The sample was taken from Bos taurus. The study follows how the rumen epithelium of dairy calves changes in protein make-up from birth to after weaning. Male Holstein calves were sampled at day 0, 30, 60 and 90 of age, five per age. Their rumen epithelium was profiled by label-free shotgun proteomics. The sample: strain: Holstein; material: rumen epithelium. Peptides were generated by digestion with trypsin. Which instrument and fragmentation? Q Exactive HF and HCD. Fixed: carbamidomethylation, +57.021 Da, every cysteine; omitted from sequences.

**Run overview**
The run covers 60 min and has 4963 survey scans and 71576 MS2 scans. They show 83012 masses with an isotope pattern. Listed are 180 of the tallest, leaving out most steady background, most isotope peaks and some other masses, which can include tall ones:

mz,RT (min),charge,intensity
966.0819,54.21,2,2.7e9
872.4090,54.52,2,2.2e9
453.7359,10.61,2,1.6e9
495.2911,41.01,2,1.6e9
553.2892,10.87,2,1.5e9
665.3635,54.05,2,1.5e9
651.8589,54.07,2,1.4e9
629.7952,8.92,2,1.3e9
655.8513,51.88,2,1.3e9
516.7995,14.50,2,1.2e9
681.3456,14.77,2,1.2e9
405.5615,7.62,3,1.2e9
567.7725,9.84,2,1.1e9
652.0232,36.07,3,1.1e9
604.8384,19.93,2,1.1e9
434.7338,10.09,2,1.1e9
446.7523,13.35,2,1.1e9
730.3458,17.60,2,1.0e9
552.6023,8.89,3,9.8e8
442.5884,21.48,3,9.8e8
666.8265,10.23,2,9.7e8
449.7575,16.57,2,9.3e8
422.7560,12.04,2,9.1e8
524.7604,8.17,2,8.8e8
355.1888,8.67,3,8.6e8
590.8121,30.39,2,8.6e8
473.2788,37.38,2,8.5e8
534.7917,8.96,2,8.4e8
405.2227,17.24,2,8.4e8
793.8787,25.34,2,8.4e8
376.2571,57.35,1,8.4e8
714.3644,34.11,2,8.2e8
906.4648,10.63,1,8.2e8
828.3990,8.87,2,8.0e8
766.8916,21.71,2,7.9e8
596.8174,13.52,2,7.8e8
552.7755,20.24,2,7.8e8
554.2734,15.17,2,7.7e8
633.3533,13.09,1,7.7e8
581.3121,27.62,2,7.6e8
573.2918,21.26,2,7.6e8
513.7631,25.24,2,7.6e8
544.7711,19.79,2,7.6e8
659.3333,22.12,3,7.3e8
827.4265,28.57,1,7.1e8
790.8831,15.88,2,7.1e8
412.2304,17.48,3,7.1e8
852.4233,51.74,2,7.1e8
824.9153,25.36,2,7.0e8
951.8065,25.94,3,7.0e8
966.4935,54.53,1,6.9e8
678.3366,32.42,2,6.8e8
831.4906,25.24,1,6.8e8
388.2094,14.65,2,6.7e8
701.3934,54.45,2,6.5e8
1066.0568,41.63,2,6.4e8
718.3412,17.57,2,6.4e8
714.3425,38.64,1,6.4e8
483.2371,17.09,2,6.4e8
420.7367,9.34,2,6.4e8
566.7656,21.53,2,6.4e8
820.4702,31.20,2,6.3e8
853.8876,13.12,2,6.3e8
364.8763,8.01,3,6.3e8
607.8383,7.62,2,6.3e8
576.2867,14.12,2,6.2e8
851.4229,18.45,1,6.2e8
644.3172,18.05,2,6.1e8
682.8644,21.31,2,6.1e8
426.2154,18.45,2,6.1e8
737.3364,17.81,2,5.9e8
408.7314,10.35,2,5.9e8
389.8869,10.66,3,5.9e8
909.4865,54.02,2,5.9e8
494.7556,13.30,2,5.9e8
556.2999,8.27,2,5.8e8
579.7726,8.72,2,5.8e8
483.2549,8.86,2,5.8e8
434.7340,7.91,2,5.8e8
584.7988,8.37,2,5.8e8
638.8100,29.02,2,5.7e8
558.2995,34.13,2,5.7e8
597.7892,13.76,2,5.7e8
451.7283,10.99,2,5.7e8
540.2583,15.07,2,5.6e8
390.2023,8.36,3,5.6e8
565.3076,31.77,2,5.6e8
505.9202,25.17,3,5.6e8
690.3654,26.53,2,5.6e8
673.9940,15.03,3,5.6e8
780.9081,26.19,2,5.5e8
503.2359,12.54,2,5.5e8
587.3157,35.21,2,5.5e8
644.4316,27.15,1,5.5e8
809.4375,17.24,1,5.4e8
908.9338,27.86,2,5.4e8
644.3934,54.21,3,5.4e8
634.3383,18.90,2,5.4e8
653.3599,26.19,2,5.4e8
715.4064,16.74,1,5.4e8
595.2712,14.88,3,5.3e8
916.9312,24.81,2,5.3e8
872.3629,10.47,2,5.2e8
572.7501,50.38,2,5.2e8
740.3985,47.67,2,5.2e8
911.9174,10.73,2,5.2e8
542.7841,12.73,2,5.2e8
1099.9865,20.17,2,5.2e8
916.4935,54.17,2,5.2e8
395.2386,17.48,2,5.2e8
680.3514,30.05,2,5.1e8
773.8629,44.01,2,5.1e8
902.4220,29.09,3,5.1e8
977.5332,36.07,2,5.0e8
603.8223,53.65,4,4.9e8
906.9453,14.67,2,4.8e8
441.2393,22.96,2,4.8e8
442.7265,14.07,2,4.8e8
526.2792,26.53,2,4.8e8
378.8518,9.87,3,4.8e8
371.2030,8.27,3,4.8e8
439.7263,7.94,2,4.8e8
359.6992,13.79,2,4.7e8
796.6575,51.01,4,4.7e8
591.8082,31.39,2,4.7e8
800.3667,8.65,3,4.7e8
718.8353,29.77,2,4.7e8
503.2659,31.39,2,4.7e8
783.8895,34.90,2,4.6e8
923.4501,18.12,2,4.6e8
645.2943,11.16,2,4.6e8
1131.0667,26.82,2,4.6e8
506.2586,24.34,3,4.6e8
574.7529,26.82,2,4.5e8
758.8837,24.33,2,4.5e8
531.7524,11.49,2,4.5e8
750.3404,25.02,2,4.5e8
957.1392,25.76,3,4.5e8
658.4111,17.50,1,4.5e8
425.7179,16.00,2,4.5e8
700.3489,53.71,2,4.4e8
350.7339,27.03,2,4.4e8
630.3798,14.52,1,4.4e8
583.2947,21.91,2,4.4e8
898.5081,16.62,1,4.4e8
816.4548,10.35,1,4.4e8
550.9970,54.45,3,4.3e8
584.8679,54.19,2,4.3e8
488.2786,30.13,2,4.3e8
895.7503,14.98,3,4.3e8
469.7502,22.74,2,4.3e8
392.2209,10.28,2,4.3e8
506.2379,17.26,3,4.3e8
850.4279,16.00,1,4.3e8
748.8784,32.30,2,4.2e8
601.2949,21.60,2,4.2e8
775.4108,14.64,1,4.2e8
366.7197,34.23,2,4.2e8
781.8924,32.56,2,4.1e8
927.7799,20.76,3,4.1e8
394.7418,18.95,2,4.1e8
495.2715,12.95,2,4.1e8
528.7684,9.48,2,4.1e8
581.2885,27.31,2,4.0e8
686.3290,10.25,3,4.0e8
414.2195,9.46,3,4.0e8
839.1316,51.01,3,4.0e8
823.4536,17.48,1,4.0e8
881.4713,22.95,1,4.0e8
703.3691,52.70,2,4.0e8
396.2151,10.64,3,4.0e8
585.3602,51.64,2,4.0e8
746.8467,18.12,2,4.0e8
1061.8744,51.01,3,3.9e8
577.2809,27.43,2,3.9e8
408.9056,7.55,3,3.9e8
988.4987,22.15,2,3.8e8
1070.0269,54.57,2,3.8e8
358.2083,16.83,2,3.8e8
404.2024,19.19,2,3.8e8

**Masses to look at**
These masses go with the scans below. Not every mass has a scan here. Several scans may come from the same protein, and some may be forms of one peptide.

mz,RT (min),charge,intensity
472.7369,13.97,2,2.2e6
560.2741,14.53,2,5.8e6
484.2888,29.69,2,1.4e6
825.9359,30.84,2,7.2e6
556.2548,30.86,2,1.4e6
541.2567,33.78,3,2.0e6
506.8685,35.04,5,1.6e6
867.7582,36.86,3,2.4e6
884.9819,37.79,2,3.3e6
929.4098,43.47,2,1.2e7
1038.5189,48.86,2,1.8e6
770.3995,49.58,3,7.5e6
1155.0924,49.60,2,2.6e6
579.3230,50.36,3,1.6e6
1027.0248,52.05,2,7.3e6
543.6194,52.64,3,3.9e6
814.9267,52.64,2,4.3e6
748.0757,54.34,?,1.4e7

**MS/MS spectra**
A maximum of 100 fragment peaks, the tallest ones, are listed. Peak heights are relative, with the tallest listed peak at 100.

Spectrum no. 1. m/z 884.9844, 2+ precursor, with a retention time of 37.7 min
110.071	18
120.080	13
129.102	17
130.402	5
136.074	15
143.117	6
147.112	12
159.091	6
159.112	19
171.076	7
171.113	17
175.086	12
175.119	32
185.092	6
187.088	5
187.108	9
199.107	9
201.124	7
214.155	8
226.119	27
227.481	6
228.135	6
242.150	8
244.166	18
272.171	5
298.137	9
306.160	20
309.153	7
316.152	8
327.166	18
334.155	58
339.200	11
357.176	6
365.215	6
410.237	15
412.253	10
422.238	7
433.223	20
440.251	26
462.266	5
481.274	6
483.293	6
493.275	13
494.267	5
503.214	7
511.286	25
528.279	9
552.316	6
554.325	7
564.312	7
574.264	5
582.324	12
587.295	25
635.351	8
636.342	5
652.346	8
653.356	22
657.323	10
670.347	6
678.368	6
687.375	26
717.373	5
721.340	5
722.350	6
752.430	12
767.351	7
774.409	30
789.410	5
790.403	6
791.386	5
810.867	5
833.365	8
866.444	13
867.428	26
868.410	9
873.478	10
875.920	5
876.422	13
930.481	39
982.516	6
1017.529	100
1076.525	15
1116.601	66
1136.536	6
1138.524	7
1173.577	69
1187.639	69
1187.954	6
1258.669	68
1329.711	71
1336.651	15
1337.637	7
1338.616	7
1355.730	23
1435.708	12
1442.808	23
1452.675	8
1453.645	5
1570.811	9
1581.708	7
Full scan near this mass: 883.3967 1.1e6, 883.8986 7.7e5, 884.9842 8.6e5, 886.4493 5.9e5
Candidate peptides:
#1 TPQLAAAVSGVSPGASSLR	very high, 99%
Peak labels: 175.119 y1 +R, 462.266 y4 +SSL, 687.375 y7 +PGA, 774.409 y8 +S, 873.478 y9 +V, 1017.529 y11 +SG, 1116.601 y12 +V, 1187.639 y13 +A, 1258.669 y14 +A, 1329.711 y15 +A, 199.107 b2 +TP, 327.166 b3 +Q, 440.251 b4 +L, 511.286 b5 +A, 582.324 b6 +A, 653.356 b7 +A, 752.430 b8 +V, 670.347 y7-17, 309.153 b3-18, 422.238 b4-18, 493.275 b5-18, 564.312 b6-18, 635.351 b7-18, 171.113 a2, 412.253 a4, 483.293 a5, 159.112 int(VS-28), 185.092 int(SP), 187.108 int(VS), 201.124 int(SL), 214.155 int(QL-28), 226.119 int(PQ), 242.150 int(QL), 339.200 int(PQL), 410.237 int(PQLA), 481.274 int(PQLAA), 552.316 int(PQLAAA)

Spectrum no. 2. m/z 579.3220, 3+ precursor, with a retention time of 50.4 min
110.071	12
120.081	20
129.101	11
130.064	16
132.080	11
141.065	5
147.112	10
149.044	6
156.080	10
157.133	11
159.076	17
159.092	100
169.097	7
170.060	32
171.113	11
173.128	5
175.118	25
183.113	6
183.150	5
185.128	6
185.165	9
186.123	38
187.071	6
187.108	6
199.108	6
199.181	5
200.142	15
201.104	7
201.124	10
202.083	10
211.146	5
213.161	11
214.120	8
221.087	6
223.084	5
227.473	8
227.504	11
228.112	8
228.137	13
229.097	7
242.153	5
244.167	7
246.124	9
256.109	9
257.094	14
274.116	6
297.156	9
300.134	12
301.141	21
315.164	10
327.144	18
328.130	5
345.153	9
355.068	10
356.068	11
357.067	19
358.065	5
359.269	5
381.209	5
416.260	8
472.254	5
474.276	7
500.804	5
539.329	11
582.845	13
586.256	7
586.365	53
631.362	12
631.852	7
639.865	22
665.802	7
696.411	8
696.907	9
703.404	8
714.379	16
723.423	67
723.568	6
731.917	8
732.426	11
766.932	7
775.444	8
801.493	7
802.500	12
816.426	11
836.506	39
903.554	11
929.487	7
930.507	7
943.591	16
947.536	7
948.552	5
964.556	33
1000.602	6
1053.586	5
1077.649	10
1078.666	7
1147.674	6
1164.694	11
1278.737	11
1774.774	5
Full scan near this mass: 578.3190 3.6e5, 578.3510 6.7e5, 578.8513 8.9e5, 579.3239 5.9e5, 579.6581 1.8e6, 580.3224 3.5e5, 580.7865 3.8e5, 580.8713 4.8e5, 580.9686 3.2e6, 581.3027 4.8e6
Candidate peptides:
#1 WSALNSLQLHGLQLR	very high, 99%
Peak labels: 175.118 y1 +R, 416.260 y3 +QL, 586.365 y5 +GL, 723.423 y6 +H, 836.506 y7 +L, 964.556 y8 +Q, 1077.649 y9 +L, 539.329 y9^2, 1164.694 y10 +S, 582.845 y10^2, 1278.737 y11 +N, 639.865 y11^2, 696.411 y12^2 +L, 731.917 y13^2 +A, 775.444 y14^2 +S, 274.116 b2 +WS, 345.153 b3 +A, 947.536 y8-17, 474.276 y8-17^2, 631.362 y11-17^2, 766.932 y14-17^2, 256.109 b2-18, 327.144 b3-18, 246.124 a2, 141.065 int(SA-18), 157.133 int(AL-28), 159.076 int(SA), 171.113 int(GL), 173.128 int(SL-28), 183.113 int(SL-18), 185.128 int(AL), 201.124 int(SL), 202.083 int(NS), 297.156 int(LNS-18), 315.164 int(LNS), 110.071 immonium H, 159.092 immonium W, 696.907 y12^2 isotope, 732.426 y13^2 isotope

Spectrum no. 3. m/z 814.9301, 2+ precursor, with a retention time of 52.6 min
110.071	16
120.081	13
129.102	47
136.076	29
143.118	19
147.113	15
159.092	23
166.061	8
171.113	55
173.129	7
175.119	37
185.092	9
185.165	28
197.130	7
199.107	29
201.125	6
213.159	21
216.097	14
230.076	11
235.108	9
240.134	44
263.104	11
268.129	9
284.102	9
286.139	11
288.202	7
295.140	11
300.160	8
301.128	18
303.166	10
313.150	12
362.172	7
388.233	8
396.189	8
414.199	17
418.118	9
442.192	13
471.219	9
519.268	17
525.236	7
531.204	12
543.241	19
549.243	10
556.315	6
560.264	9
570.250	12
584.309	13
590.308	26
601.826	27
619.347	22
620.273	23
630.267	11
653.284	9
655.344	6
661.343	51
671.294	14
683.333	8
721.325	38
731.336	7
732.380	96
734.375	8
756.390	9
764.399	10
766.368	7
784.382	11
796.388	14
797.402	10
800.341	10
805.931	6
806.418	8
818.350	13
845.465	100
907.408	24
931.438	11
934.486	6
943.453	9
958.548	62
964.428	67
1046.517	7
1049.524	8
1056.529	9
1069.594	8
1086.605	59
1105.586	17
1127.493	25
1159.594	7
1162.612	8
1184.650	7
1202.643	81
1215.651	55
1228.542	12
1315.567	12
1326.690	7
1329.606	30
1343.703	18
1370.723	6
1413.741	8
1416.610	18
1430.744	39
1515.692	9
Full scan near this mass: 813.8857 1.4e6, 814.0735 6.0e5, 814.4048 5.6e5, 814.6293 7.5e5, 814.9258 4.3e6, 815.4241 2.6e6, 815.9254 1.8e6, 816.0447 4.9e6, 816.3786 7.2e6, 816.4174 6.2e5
Candidate peptides:
#1 TPSQEQLLAAAMAAAR	very high, 99%
Peak labels: 175.119 y1 +R, 388.233 y4 +AAA, 519.268 y5 +M, 590.308 y6 +A, 661.343 y7 +A, 732.380 y8 +A, 845.465 y9 +L, 958.548 y10 +L, 1086.605 y11 +Q, 1215.651 y12 +E, 1343.703 y13 +Q, 1430.744 y14 +S, 764.399 y15^2 +P, 199.107 b2 +TP, 286.139 b3 +S, 414.199 b4 +Q, 543.241 b5 +E, 671.294 b6 +Q, 784.382 b7 +L, 1326.690 y13-17, 268.129 b3-18, 396.189 b4-18, 525.236 b5-18, 653.284 b6-18, 766.368 b7-18, 171.113 a2, 756.390 a7, 806.418 precursor-17^2, 185.092 int(PS), 216.097 int(SQ), 295.140 int(PSQ-18), 313.150 int(PSQ), 442.192 int(PSQE), 570.250 int(PSQEQ), 683.333 int(PSQEQL)

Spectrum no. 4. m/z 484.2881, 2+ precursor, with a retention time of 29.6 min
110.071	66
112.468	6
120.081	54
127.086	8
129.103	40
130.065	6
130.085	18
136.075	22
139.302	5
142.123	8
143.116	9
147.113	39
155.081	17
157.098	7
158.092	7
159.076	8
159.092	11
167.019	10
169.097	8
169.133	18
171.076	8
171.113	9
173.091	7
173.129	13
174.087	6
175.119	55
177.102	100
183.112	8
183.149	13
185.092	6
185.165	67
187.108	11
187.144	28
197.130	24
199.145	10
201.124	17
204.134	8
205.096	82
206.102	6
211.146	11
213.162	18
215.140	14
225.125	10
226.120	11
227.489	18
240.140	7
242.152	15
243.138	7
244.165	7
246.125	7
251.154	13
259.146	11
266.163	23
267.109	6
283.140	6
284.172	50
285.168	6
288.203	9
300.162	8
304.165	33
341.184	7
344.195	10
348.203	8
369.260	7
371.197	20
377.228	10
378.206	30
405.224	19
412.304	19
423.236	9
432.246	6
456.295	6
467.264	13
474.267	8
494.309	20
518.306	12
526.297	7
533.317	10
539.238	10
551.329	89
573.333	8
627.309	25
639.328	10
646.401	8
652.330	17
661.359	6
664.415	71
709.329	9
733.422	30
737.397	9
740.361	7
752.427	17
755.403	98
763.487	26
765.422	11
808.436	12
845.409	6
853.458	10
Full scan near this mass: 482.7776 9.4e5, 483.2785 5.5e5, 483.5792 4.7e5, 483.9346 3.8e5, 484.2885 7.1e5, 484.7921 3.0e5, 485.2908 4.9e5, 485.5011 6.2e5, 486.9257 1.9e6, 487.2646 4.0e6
Candidate peptides:
#1 GFVLGPIHK	very high, 99%
Peak labels: 147.113 y1 +K, 284.172 y2 +H, 494.309 y4 +PI, 551.329 y5 +G, 664.415 y6 +L, 763.487 y7 +V, 205.096 b2 +GF, 304.165 b3 +V, 474.267 b5 +LG, 129.103 y1-18, 130.085 y1-17, 266.163 y2-18, 177.102 a2, 348.203 int(PIH), 405.224 int(GPIH), 110.071 immonium H, 120.081 immonium F, 206.102 b2 isotope

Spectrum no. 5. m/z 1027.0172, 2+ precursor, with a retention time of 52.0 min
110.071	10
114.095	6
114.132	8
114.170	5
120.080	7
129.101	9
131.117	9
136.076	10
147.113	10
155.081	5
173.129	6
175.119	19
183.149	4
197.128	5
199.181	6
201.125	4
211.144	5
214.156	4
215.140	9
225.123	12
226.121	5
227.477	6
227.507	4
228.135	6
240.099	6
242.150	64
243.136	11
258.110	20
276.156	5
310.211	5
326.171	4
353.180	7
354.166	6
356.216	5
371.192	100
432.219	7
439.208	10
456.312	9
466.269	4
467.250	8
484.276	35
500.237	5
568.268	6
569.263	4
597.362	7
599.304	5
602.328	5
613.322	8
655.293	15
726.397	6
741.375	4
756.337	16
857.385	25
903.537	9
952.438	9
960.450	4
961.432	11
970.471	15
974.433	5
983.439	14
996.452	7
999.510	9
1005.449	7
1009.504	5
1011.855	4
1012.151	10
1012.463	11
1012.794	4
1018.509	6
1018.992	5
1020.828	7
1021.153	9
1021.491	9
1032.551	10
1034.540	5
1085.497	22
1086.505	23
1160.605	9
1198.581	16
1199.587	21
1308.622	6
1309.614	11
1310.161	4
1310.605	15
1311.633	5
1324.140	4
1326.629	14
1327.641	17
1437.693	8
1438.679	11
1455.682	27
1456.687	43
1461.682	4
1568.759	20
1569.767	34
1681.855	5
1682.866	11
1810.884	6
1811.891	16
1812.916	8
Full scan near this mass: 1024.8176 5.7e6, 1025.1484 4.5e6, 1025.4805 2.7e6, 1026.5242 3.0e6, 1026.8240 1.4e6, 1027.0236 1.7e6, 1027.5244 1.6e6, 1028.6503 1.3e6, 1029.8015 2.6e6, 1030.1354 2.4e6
Candidate peptides:
#1 IQEIIEQLDITTSEYEK via the M+1 peak	high, 90%
Peak labels: 147.113 y1 +K, 276.156 y2 +E, 568.268 y4 +EY, 655.293 y5 +S, 756.337 y6 +T, 857.385 y7 +T, 970.471 y8 +I, 1085.497 y9 +D, 1198.581 y10 +L, 1326.629 y11 +Q, 1455.682 y12 +E, 1568.759 y13 +I, 1681.855 y14 +I, 1810.884 y15 +E, 242.150 b2 +IQ, 371.192 b3 +E, 484.276 b4 +I, 597.362 b5 +I, 726.397 b6 +E, 129.101 y1-18, 1308.622 y11-18, 1309.614 y11-17, 1437.693 y12-18, 1438.679 y12-17, 225.123 b2-17, 353.180 b3-18, 354.166 b3-17, 466.269 b4-18, 467.250 b4-17, 214.156 a2, 197.128 int(IT-18), 215.140 int(IT), 240.099 int(QE-18), 243.136 int(EI), 258.110 int(QE), 356.216 int(EII), 136.076 immonium Y, 1086.505 y9 isotope, 1199.587 y10 isotope, 1327.641 y11 isotope, 1456.687 y12 isotope, 1569.767 y13 isotope, 1682.866 y14 isotope, 1811.891 y15 isotope

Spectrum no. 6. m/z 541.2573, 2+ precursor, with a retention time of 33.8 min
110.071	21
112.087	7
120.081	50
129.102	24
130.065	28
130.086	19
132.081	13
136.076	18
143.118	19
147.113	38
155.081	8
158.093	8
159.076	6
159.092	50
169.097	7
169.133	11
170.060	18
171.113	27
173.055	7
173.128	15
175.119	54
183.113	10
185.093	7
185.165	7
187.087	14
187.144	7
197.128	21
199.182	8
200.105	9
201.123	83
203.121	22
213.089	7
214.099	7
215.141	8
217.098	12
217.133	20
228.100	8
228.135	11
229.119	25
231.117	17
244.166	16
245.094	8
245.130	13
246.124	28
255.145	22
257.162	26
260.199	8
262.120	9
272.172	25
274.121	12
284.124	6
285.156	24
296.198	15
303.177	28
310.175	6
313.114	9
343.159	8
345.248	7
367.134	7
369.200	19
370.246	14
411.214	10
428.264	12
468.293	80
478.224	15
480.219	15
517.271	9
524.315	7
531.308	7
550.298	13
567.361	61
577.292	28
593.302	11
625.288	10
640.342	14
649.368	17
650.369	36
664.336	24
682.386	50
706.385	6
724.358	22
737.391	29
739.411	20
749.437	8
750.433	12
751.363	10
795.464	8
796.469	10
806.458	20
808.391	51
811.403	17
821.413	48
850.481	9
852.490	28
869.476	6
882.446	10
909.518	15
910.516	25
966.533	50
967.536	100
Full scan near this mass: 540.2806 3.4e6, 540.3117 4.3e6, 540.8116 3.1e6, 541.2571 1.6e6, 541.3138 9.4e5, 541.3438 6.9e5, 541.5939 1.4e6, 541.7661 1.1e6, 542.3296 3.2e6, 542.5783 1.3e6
Candidate peptides:
#1 SWGSFVDQR	high, 90%
Peak labels: 175.119 y1 +R, 303.177 y2 +Q, 517.271 y4 +VD, 664.336 y5 +F, 751.363 y6 +S, 808.391 y7 +G, 274.121 b2 +SW, 158.093 y1-17, 246.124 a2, 112.087 immonium R-17, 120.081 immonium F, 159.092 immonium W
Likely interfering peptide: IGGGIDVPVPR/2 at m/z 540.31, with 171.113 b2, 228.135 b3, 272.172 y2, 285.156 b4, 468.293 y4, 567.361 y5, 682.386 y6, 852.490 y8, 909.518 y9, 966.533 y10

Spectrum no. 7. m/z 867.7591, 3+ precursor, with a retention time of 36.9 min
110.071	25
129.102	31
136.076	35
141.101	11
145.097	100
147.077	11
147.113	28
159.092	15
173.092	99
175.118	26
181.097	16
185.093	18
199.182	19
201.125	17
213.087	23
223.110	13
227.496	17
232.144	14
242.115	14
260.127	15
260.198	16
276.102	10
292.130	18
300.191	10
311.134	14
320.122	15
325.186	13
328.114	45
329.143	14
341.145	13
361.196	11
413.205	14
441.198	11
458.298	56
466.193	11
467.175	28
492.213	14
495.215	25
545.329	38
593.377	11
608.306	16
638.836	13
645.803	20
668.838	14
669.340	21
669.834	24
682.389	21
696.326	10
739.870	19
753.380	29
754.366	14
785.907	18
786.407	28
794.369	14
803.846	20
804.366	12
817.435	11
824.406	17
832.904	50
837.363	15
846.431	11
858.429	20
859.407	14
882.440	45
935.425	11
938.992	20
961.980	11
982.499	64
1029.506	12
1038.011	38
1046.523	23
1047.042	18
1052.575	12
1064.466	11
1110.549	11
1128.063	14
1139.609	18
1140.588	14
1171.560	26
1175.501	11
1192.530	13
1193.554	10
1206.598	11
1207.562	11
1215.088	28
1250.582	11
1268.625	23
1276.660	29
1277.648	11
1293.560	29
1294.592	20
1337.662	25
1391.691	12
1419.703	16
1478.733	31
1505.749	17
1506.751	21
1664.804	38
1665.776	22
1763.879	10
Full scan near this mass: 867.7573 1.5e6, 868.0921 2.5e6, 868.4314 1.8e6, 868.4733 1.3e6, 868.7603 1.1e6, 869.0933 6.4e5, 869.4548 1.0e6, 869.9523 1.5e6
Candidate peptides:
#1 TASSYQSLVWSDHSQELHSPTLK	very high, 99%
Peak labels: 147.113 y1 +K, 260.198 y2 +L, 458.298 y4 +PT, 545.329 y5 +S, 682.389 y6 +H, 1052.575 y9 +QEL, 1139.609 y10 +S, 1276.660 y11 +H, 638.836 y11^2, 1391.691 y12 +D, 1478.733 y13 +S, 739.870 y13^2, 1664.804 y14 +W, 832.904 y14^2, 1763.879 y15 +V, 882.440 y15^2, 938.992 y16^2 +L, 982.499 y17^2 +S, 1046.523 y18^2 +Q, 1128.063 y19^2 +Y, 1215.088 y21^2 +SS, 173.092 b2 +TA, 260.127 b3 +S, 129.102 y1-18, 1038.011 y18-17^2, 242.115 b3-18, 329.143 b4-18, 492.213 b5-18, 1193.554 b11-17, 145.097 a2, 185.093 int(SP), 201.125 int(SL), 292.130 int(YQ), 300.191 int(SLV), 466.193 int(SSYQ), 110.071 immonium H, 136.076 immonium Y, 159.092 immonium W

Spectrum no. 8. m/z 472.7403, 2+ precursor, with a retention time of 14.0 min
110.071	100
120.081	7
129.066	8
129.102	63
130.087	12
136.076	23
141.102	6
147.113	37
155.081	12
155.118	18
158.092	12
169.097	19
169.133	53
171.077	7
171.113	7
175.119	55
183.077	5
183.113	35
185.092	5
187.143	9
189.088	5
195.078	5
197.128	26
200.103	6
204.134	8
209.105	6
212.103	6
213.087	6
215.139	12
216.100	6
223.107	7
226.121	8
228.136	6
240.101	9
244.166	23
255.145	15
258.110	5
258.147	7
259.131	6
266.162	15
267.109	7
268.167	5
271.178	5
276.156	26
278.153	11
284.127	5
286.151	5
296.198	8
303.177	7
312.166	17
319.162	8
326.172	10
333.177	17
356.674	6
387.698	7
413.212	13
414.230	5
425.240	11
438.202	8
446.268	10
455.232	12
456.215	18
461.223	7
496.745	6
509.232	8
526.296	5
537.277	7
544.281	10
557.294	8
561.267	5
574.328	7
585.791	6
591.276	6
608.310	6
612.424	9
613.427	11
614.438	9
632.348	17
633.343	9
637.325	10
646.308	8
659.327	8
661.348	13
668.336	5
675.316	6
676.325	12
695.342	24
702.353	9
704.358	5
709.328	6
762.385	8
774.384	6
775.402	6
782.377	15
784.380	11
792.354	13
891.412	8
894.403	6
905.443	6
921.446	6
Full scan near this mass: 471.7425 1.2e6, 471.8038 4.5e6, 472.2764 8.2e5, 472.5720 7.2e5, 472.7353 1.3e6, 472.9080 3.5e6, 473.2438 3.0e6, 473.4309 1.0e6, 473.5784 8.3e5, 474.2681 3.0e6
Candidate peptides:
#1 (-17.03)-QATSQLGEK	high, 90%
Peak labels: 147.113 y1 +K, 276.156 y2 +E, 333.177 y3 +G, 446.268 y4 +L, 574.328 y5 +Q, 661.348 y6 +S, 762.385 y7 +T, 183.077 b2 +(-17.03)-QA, 284.127 b3 +T, 129.102 y1-18, 130.087 y1-17, 258.147 y2-18, 259.131 y2-17, 557.294 y5-17, 155.081 a2

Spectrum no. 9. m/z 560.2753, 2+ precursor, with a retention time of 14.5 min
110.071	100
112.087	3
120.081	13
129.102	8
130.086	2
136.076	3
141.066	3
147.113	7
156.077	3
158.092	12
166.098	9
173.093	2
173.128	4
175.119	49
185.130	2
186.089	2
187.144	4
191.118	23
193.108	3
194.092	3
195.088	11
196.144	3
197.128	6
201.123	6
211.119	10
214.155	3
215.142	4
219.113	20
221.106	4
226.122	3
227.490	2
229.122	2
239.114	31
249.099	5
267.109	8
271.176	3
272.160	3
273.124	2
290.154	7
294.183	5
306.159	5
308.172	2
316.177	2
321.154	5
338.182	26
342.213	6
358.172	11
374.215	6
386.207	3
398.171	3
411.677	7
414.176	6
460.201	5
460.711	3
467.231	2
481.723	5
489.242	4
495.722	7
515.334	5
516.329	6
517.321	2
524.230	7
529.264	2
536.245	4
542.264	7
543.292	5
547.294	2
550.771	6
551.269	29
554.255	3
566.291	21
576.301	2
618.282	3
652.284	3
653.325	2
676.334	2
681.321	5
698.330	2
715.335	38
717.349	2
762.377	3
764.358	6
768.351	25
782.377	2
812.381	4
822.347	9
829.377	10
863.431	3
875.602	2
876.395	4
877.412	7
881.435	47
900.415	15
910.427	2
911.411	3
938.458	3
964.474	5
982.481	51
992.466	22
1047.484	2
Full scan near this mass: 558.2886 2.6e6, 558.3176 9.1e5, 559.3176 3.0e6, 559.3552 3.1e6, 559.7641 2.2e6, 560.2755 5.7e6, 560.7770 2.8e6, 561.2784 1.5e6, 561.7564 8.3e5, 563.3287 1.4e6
Candidate peptides:
#1 HTLSDVEYR	very high, 99%
Peak labels: 175.119 y1 +R, 338.182 y2 +Y, 467.231 y3 +E, 566.291 y4 +V, 681.321 y5 +D, 768.351 y6 +S, 881.435 y7 +L, 982.481 y8 +T, 239.114 b2 +HT, 554.255 b5 +LSD, 653.325 b6 +V, 158.092 y1-17, 321.154 y2-17, 863.431 y7-18, 964.474 y8-18, 221.106 b2-18, 536.245 b5-18, 764.358 b7-18, 211.119 a2, 551.269 precursor-18^2, 173.128 int(LS-28), 201.123 int(LS), 110.071 immonium H, 112.087 immonium R-17, 136.076 immonium Y
Likely interfering peptide: AFANPEDAQR/2 at m/z 559.77, with 219.113 b2, 374.215 y3, 489.242 y4, 618.282 y5, 715.335 y6, 829.377 y7, 900.415 y8, 1047.484 y9

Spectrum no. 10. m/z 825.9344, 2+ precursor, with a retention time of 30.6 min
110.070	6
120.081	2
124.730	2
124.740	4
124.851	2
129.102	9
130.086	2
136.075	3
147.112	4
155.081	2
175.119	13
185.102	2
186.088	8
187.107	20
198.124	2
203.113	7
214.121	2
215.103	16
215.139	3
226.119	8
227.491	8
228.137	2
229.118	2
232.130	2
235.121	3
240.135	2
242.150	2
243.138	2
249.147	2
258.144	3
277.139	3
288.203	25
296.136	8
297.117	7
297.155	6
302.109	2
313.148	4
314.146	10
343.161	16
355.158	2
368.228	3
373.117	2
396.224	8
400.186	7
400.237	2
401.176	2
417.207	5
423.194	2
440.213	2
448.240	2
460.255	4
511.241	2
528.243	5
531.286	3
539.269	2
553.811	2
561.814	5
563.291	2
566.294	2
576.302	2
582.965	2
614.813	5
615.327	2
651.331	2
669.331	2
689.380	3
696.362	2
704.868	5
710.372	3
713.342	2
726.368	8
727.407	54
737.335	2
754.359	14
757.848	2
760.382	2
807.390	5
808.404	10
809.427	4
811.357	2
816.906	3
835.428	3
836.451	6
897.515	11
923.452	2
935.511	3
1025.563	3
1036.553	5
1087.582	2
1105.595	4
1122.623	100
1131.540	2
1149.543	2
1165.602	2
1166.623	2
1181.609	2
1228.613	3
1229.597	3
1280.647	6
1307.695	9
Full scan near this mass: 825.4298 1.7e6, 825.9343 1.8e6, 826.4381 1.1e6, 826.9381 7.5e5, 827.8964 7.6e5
Candidate peptides:
#1 LEKDETVFLQATEK	high, 90%
Peak labels: 147.112 y1 +K, 448.240 y4 +ATE, 576.302 y5 +Q, 689.380 y6 +L, 836.451 y7 +F, 935.511 y8 +V, 1036.553 y9 +T, 1165.602 y10 +E, 1280.647 y11 +D, 704.868 y12^2 +K, 243.138 b2 +LE, 129.102 y1-18, 130.086 y1-17, 258.144 y2-18, 696.362 y12-17^2, 760.382 y13-18^2, 215.139 a2, 120.081 immonium F
Likely interfering peptide: DVQGQPQAVPVAGDLR/2 at m/z 825.43, with 175.119 y1, 215.103 b2, 288.203 y2, 343.161 b3, 528.243 b5, 531.286 y5, 727.407 y7, 897.515 y9, 923.452 b9, 1122.623 y11, 1307.695 y13

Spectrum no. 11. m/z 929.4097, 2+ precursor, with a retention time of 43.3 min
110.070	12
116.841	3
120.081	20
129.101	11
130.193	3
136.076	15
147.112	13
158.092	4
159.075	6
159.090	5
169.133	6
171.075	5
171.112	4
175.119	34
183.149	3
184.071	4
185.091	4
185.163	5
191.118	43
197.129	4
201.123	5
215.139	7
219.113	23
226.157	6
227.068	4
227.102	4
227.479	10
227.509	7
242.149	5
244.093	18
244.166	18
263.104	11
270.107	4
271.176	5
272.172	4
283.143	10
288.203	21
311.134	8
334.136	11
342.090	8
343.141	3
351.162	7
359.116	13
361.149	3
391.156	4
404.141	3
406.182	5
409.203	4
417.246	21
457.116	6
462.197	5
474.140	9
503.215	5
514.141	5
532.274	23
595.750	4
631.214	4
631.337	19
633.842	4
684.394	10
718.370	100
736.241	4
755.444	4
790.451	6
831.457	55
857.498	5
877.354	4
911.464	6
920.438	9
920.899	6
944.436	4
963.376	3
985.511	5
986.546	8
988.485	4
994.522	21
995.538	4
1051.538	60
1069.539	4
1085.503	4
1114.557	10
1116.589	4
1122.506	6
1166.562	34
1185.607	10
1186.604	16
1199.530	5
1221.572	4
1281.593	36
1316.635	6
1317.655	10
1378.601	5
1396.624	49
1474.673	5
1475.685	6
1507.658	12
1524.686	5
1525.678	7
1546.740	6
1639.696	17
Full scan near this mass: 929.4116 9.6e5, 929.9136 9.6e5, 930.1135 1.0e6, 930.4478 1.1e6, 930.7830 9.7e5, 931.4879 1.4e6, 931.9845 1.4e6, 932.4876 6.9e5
Candidate peptides:
#1 AFDQDDDGYISVDELR	very high, 99%
Peak labels: 175.119 y1 +R, 288.203 y2 +L, 417.246 y3 +E, 532.274 y4 +D, 631.337 y5 +V, 718.370 y6 +S, 831.457 y7 +I, 994.522 y8 +Y, 1051.538 y9 +G, 1166.562 y10 +D, 1281.593 y11 +D, 1396.624 y12 +D, 1524.686 y13 +Q, 1639.696 y14 +D, 219.113 b2 +AF, 334.136 b3 +D, 462.197 b4 +Q, 158.092 y1-17, 271.176 y2-17, 1378.601 y12-18, 1507.658 y13-17, 191.118 a2, 920.899 precursor-17^2, 201.123 int(IS), 244.093 int(DQ), 263.104 int(FD), 359.116 int(DQD), 120.081 immonium F, 136.076 immonium Y, 1525.678 y13 isotope

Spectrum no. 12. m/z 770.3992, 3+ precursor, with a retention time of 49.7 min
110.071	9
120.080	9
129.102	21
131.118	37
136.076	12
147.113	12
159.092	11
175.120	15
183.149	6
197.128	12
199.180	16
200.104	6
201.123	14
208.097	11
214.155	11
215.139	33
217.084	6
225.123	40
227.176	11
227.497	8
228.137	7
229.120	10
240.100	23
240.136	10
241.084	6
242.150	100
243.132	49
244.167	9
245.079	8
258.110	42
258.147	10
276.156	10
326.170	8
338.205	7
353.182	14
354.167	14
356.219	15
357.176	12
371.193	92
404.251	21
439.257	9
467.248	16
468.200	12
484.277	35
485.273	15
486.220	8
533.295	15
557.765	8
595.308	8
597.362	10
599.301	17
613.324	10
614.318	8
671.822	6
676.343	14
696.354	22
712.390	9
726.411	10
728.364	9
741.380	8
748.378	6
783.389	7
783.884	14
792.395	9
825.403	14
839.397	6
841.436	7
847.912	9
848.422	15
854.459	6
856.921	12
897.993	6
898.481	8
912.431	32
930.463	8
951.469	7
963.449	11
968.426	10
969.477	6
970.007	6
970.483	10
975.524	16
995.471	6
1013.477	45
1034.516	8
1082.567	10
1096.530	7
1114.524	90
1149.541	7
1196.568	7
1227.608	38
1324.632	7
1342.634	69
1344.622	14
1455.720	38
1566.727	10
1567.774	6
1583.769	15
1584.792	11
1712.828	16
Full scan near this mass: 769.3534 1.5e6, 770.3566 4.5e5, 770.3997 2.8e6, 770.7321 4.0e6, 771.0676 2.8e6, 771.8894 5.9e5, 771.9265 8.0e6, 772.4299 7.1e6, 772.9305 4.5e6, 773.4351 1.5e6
Candidate peptides:
#1 IQEIIEQLDITTSEYEKEK	very high, 99%
Peak labels: 147.113 y1 +K, 276.156 y2 +E, 404.251 y3 +K, 533.295 y4 +E, 696.354 y5 +Y, 825.403 y6 +E, 912.431 y7 +S, 1013.477 y8 +T, 1114.524 y9 +T, 557.765 y9^2, 1227.608 y10 +I, 614.318 y10^2, 1342.634 y11 +D, 671.822 y11^2, 1455.720 y12 +L, 728.364 y12^2, 1583.769 y13 +Q, 792.395 y13^2, 1712.828 y14 +E, 856.921 y14^2, 970.007 y16^2 +II, 1034.516 y17^2 +E, 242.150 b2 +IQ, 371.193 b3 +E, 484.277 b4 +I, 597.362 b5 +I, 726.411 b6 +E, 854.459 b7 +Q, 1082.567 b9 +LD, 129.102 y1-18, 258.147 y2-18, 995.471 y8-18, 1096.530 y9-18, 1324.632 y11-18, 783.389 y13-18^2, 783.884 y13-17^2, 847.912 y14-18^2, 225.123 b2-17, 353.182 b3-18, 354.167 b3-17, 467.248 b4-17, 214.155 a2, 197.128 int(IT-18), 199.180 int(II-28), 201.123 int(LD-28), 215.139 int(IT), 217.084 int(SE), 227.176 int(II), 229.120 int(LD), 240.100 int(QE-18), 243.132 int(EI), 258.110 int(QE), 338.205 int(EII-18), 356.219 int(EII), 357.176 int(QLD), 486.220 int(EQLD), 136.076 immonium Y, 848.422 y14-18^2 isotope

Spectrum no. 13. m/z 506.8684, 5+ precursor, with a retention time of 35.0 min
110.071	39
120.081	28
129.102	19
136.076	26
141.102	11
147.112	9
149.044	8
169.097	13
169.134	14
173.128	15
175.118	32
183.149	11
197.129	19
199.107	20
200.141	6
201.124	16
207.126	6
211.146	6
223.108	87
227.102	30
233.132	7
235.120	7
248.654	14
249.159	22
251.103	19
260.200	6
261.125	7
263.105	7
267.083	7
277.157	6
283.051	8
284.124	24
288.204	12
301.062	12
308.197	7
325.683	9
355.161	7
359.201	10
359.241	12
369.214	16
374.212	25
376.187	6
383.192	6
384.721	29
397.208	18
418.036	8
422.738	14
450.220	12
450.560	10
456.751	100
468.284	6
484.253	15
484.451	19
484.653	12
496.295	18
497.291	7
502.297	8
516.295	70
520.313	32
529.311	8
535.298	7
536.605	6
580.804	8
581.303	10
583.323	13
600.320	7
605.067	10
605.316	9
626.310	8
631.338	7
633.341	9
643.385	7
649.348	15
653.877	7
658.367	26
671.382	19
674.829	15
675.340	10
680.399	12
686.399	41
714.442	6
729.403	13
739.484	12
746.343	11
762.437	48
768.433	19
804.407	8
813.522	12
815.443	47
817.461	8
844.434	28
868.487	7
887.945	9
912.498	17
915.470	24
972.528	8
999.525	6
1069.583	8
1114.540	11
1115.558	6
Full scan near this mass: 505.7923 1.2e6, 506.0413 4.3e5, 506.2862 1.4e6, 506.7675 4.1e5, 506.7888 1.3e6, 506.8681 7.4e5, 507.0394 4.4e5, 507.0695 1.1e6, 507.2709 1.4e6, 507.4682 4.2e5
Candidate peptides:
#1 LPEGLRPPPPQPHDMGPAFHLAR	high, 90%
Peak labels: 175.118 y1 +R, 359.241 y3 +LA, 496.295 y4 +H, 248.654 y4^2, 868.487 y8, 999.525 y9 +M, 1114.540 y10 +D, 626.310 y11^2 +H, 674.829 y12^2 +P, 450.220 y12^3, 484.253 y22^5, 211.146 b2 +LP, 397.208 b4 +EG, 583.323 b11-17^2, 183.149 a2, 369.214 a4, 110.071 immonium H, 120.081 immonium F, 484.451 y22^5 isotope, 484.653 y22^5 2nd isotope

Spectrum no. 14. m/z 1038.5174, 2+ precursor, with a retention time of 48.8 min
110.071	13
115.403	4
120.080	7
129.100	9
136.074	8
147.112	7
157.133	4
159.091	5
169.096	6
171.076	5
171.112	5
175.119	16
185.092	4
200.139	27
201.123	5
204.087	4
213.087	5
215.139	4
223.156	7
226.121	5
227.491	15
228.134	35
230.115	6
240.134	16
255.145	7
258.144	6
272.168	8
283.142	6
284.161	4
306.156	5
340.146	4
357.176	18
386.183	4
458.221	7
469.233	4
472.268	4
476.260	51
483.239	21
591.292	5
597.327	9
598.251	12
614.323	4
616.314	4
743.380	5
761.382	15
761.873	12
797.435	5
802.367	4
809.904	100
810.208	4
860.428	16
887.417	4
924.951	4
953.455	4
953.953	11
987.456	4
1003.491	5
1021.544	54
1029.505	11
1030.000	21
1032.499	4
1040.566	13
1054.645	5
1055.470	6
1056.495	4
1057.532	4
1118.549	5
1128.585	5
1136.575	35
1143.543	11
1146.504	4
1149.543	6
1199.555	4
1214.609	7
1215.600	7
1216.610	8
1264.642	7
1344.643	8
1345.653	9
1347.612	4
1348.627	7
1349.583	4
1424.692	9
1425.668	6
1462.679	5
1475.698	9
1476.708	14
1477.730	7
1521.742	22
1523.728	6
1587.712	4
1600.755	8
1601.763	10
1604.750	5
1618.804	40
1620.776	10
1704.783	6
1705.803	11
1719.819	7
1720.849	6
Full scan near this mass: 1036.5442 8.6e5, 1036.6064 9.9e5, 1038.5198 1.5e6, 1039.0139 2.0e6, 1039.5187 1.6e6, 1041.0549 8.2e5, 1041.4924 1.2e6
Candidate peptides:
#1 NLETPPCKN(+0.98)GFLLDGFPR	very high, 99%
Peak labels: 175.119 y1 +R, 272.168 y2 +P, 476.260 y4 +GF, 591.292 y5 +D, 1021.544 y9, 1136.575 y10 +N(+0.98), 1424.692 y12 +CK, 1521.742 y13 +P, 761.382 y13^2, 1618.804 y14 +P, 809.904 y14^2, 1719.819 y15 +T, 860.428 y15^2, 924.951 y16^2 +E, 228.134 b2 +NL, 357.176 b3 +E, 458.221 b4 +T, 1055.470 b9, 743.380 b13^2, 1600.755 b14 +D, 255.145 y2-17, 1118.549 y10-18, 1601.763 y14-17, 340.146 b3-17, 200.139 a2, 1029.505 precursor-18^2, 1030.000 precursor-17^2, 386.183 int(PCK), 483.239 int(PPCK), 120.080 immonium F

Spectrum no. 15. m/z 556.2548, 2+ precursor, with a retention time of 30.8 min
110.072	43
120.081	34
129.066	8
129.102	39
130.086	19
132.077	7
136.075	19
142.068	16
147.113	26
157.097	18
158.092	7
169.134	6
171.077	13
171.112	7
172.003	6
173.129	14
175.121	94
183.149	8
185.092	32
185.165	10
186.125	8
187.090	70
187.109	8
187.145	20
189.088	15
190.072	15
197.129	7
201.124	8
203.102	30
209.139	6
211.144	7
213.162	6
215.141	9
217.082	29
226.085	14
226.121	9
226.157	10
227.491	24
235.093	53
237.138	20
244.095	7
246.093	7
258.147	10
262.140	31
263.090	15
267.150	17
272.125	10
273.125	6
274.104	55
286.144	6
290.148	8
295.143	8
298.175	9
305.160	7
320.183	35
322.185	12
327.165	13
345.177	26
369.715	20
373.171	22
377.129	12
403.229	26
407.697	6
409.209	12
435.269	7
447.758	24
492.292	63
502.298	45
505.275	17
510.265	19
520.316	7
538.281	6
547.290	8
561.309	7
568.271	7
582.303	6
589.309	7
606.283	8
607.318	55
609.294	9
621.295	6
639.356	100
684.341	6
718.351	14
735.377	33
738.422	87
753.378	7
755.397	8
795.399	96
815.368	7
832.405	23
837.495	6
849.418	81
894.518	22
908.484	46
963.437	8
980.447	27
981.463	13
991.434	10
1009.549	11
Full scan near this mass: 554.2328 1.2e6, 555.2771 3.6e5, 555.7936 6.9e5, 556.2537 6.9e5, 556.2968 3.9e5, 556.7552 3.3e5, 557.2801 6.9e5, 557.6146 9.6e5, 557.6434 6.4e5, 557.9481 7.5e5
Candidate peptides:
#1 MMNQN(+0.98)GLFR	very high, 99%
Peak labels: 175.121 y1 +R, 322.185 y2 +F, 435.269 y3 +L, 492.292 y4 +G, 607.318 y5 +N(+0.98), 735.377 y6 +Q, 849.418 y7 +N, 980.447 y8 +M, 263.090 b2 +MM, 377.129 b3 +N, 158.092 y1-17, 305.160 y2-17, 718.351 y6-17, 963.437 y8-17, 235.093 a2, 120.081 immonium F

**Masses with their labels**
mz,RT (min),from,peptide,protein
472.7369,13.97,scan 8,(-17.03)-QATSQLGEK,CALML5
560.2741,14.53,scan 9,HTLSDVEYR,POF1B
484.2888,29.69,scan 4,GFVLGPIHK,SLC3A2
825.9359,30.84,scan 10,LEKDETVFLQATEK,C1QB
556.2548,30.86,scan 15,MMNQN(+0.98)GLFR,SERPINB12
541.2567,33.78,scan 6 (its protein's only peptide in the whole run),SWGSFVDQR,RABAC1 (rests on one peptide)
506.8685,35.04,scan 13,LPEGLRPPPPQPHDMGPAFHLAR,PITX1
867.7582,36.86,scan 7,TASSYQSLVWSDHSQELHSPTLK,POF1B
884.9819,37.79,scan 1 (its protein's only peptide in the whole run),TPQLAAAVSGVSPGASSLR,PKP3 (rests on one peptide)
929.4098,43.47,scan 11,AFDQDDDGYISVDELR,CALML5
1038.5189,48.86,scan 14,NLETPPCKN(+0.98)GFLLDGFPR,AK2
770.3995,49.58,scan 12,IQEIIEQLDITTSEYEKEK,HSPD1
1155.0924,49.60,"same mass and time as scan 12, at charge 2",IQEIIEQLDITTSEYEKEK,HSPD1
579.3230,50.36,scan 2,WSALNSLQLHGLQLR,NSUN2
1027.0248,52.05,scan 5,IQEIIEQLDITTSEYEK via the M+1 peak,HSPD1
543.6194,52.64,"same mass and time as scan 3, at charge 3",TPSQEQLLAAAMAAAR,AEBP1
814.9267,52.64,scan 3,TPSQEQLLAAAMAAAR,AEBP1
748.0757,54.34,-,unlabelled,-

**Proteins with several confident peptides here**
- Scans 5 and 12: 2 peptides of 60 kDa heat shock protein, mitochondrial (HSPD1, P31081). These scans cover residues 371-389 of its 573 residues.
- Scans 7 and 9: 2 peptides of POF1B actin binding protein (POF1B, G3X748). These scans cover residues 81-103 and 411-419 of its 590 residues.
- Scans 8 and 11: 2 peptides of CALML5 protein (CALML5, A4IFQ6). These scans cover residues 91-115 of its 148 residues.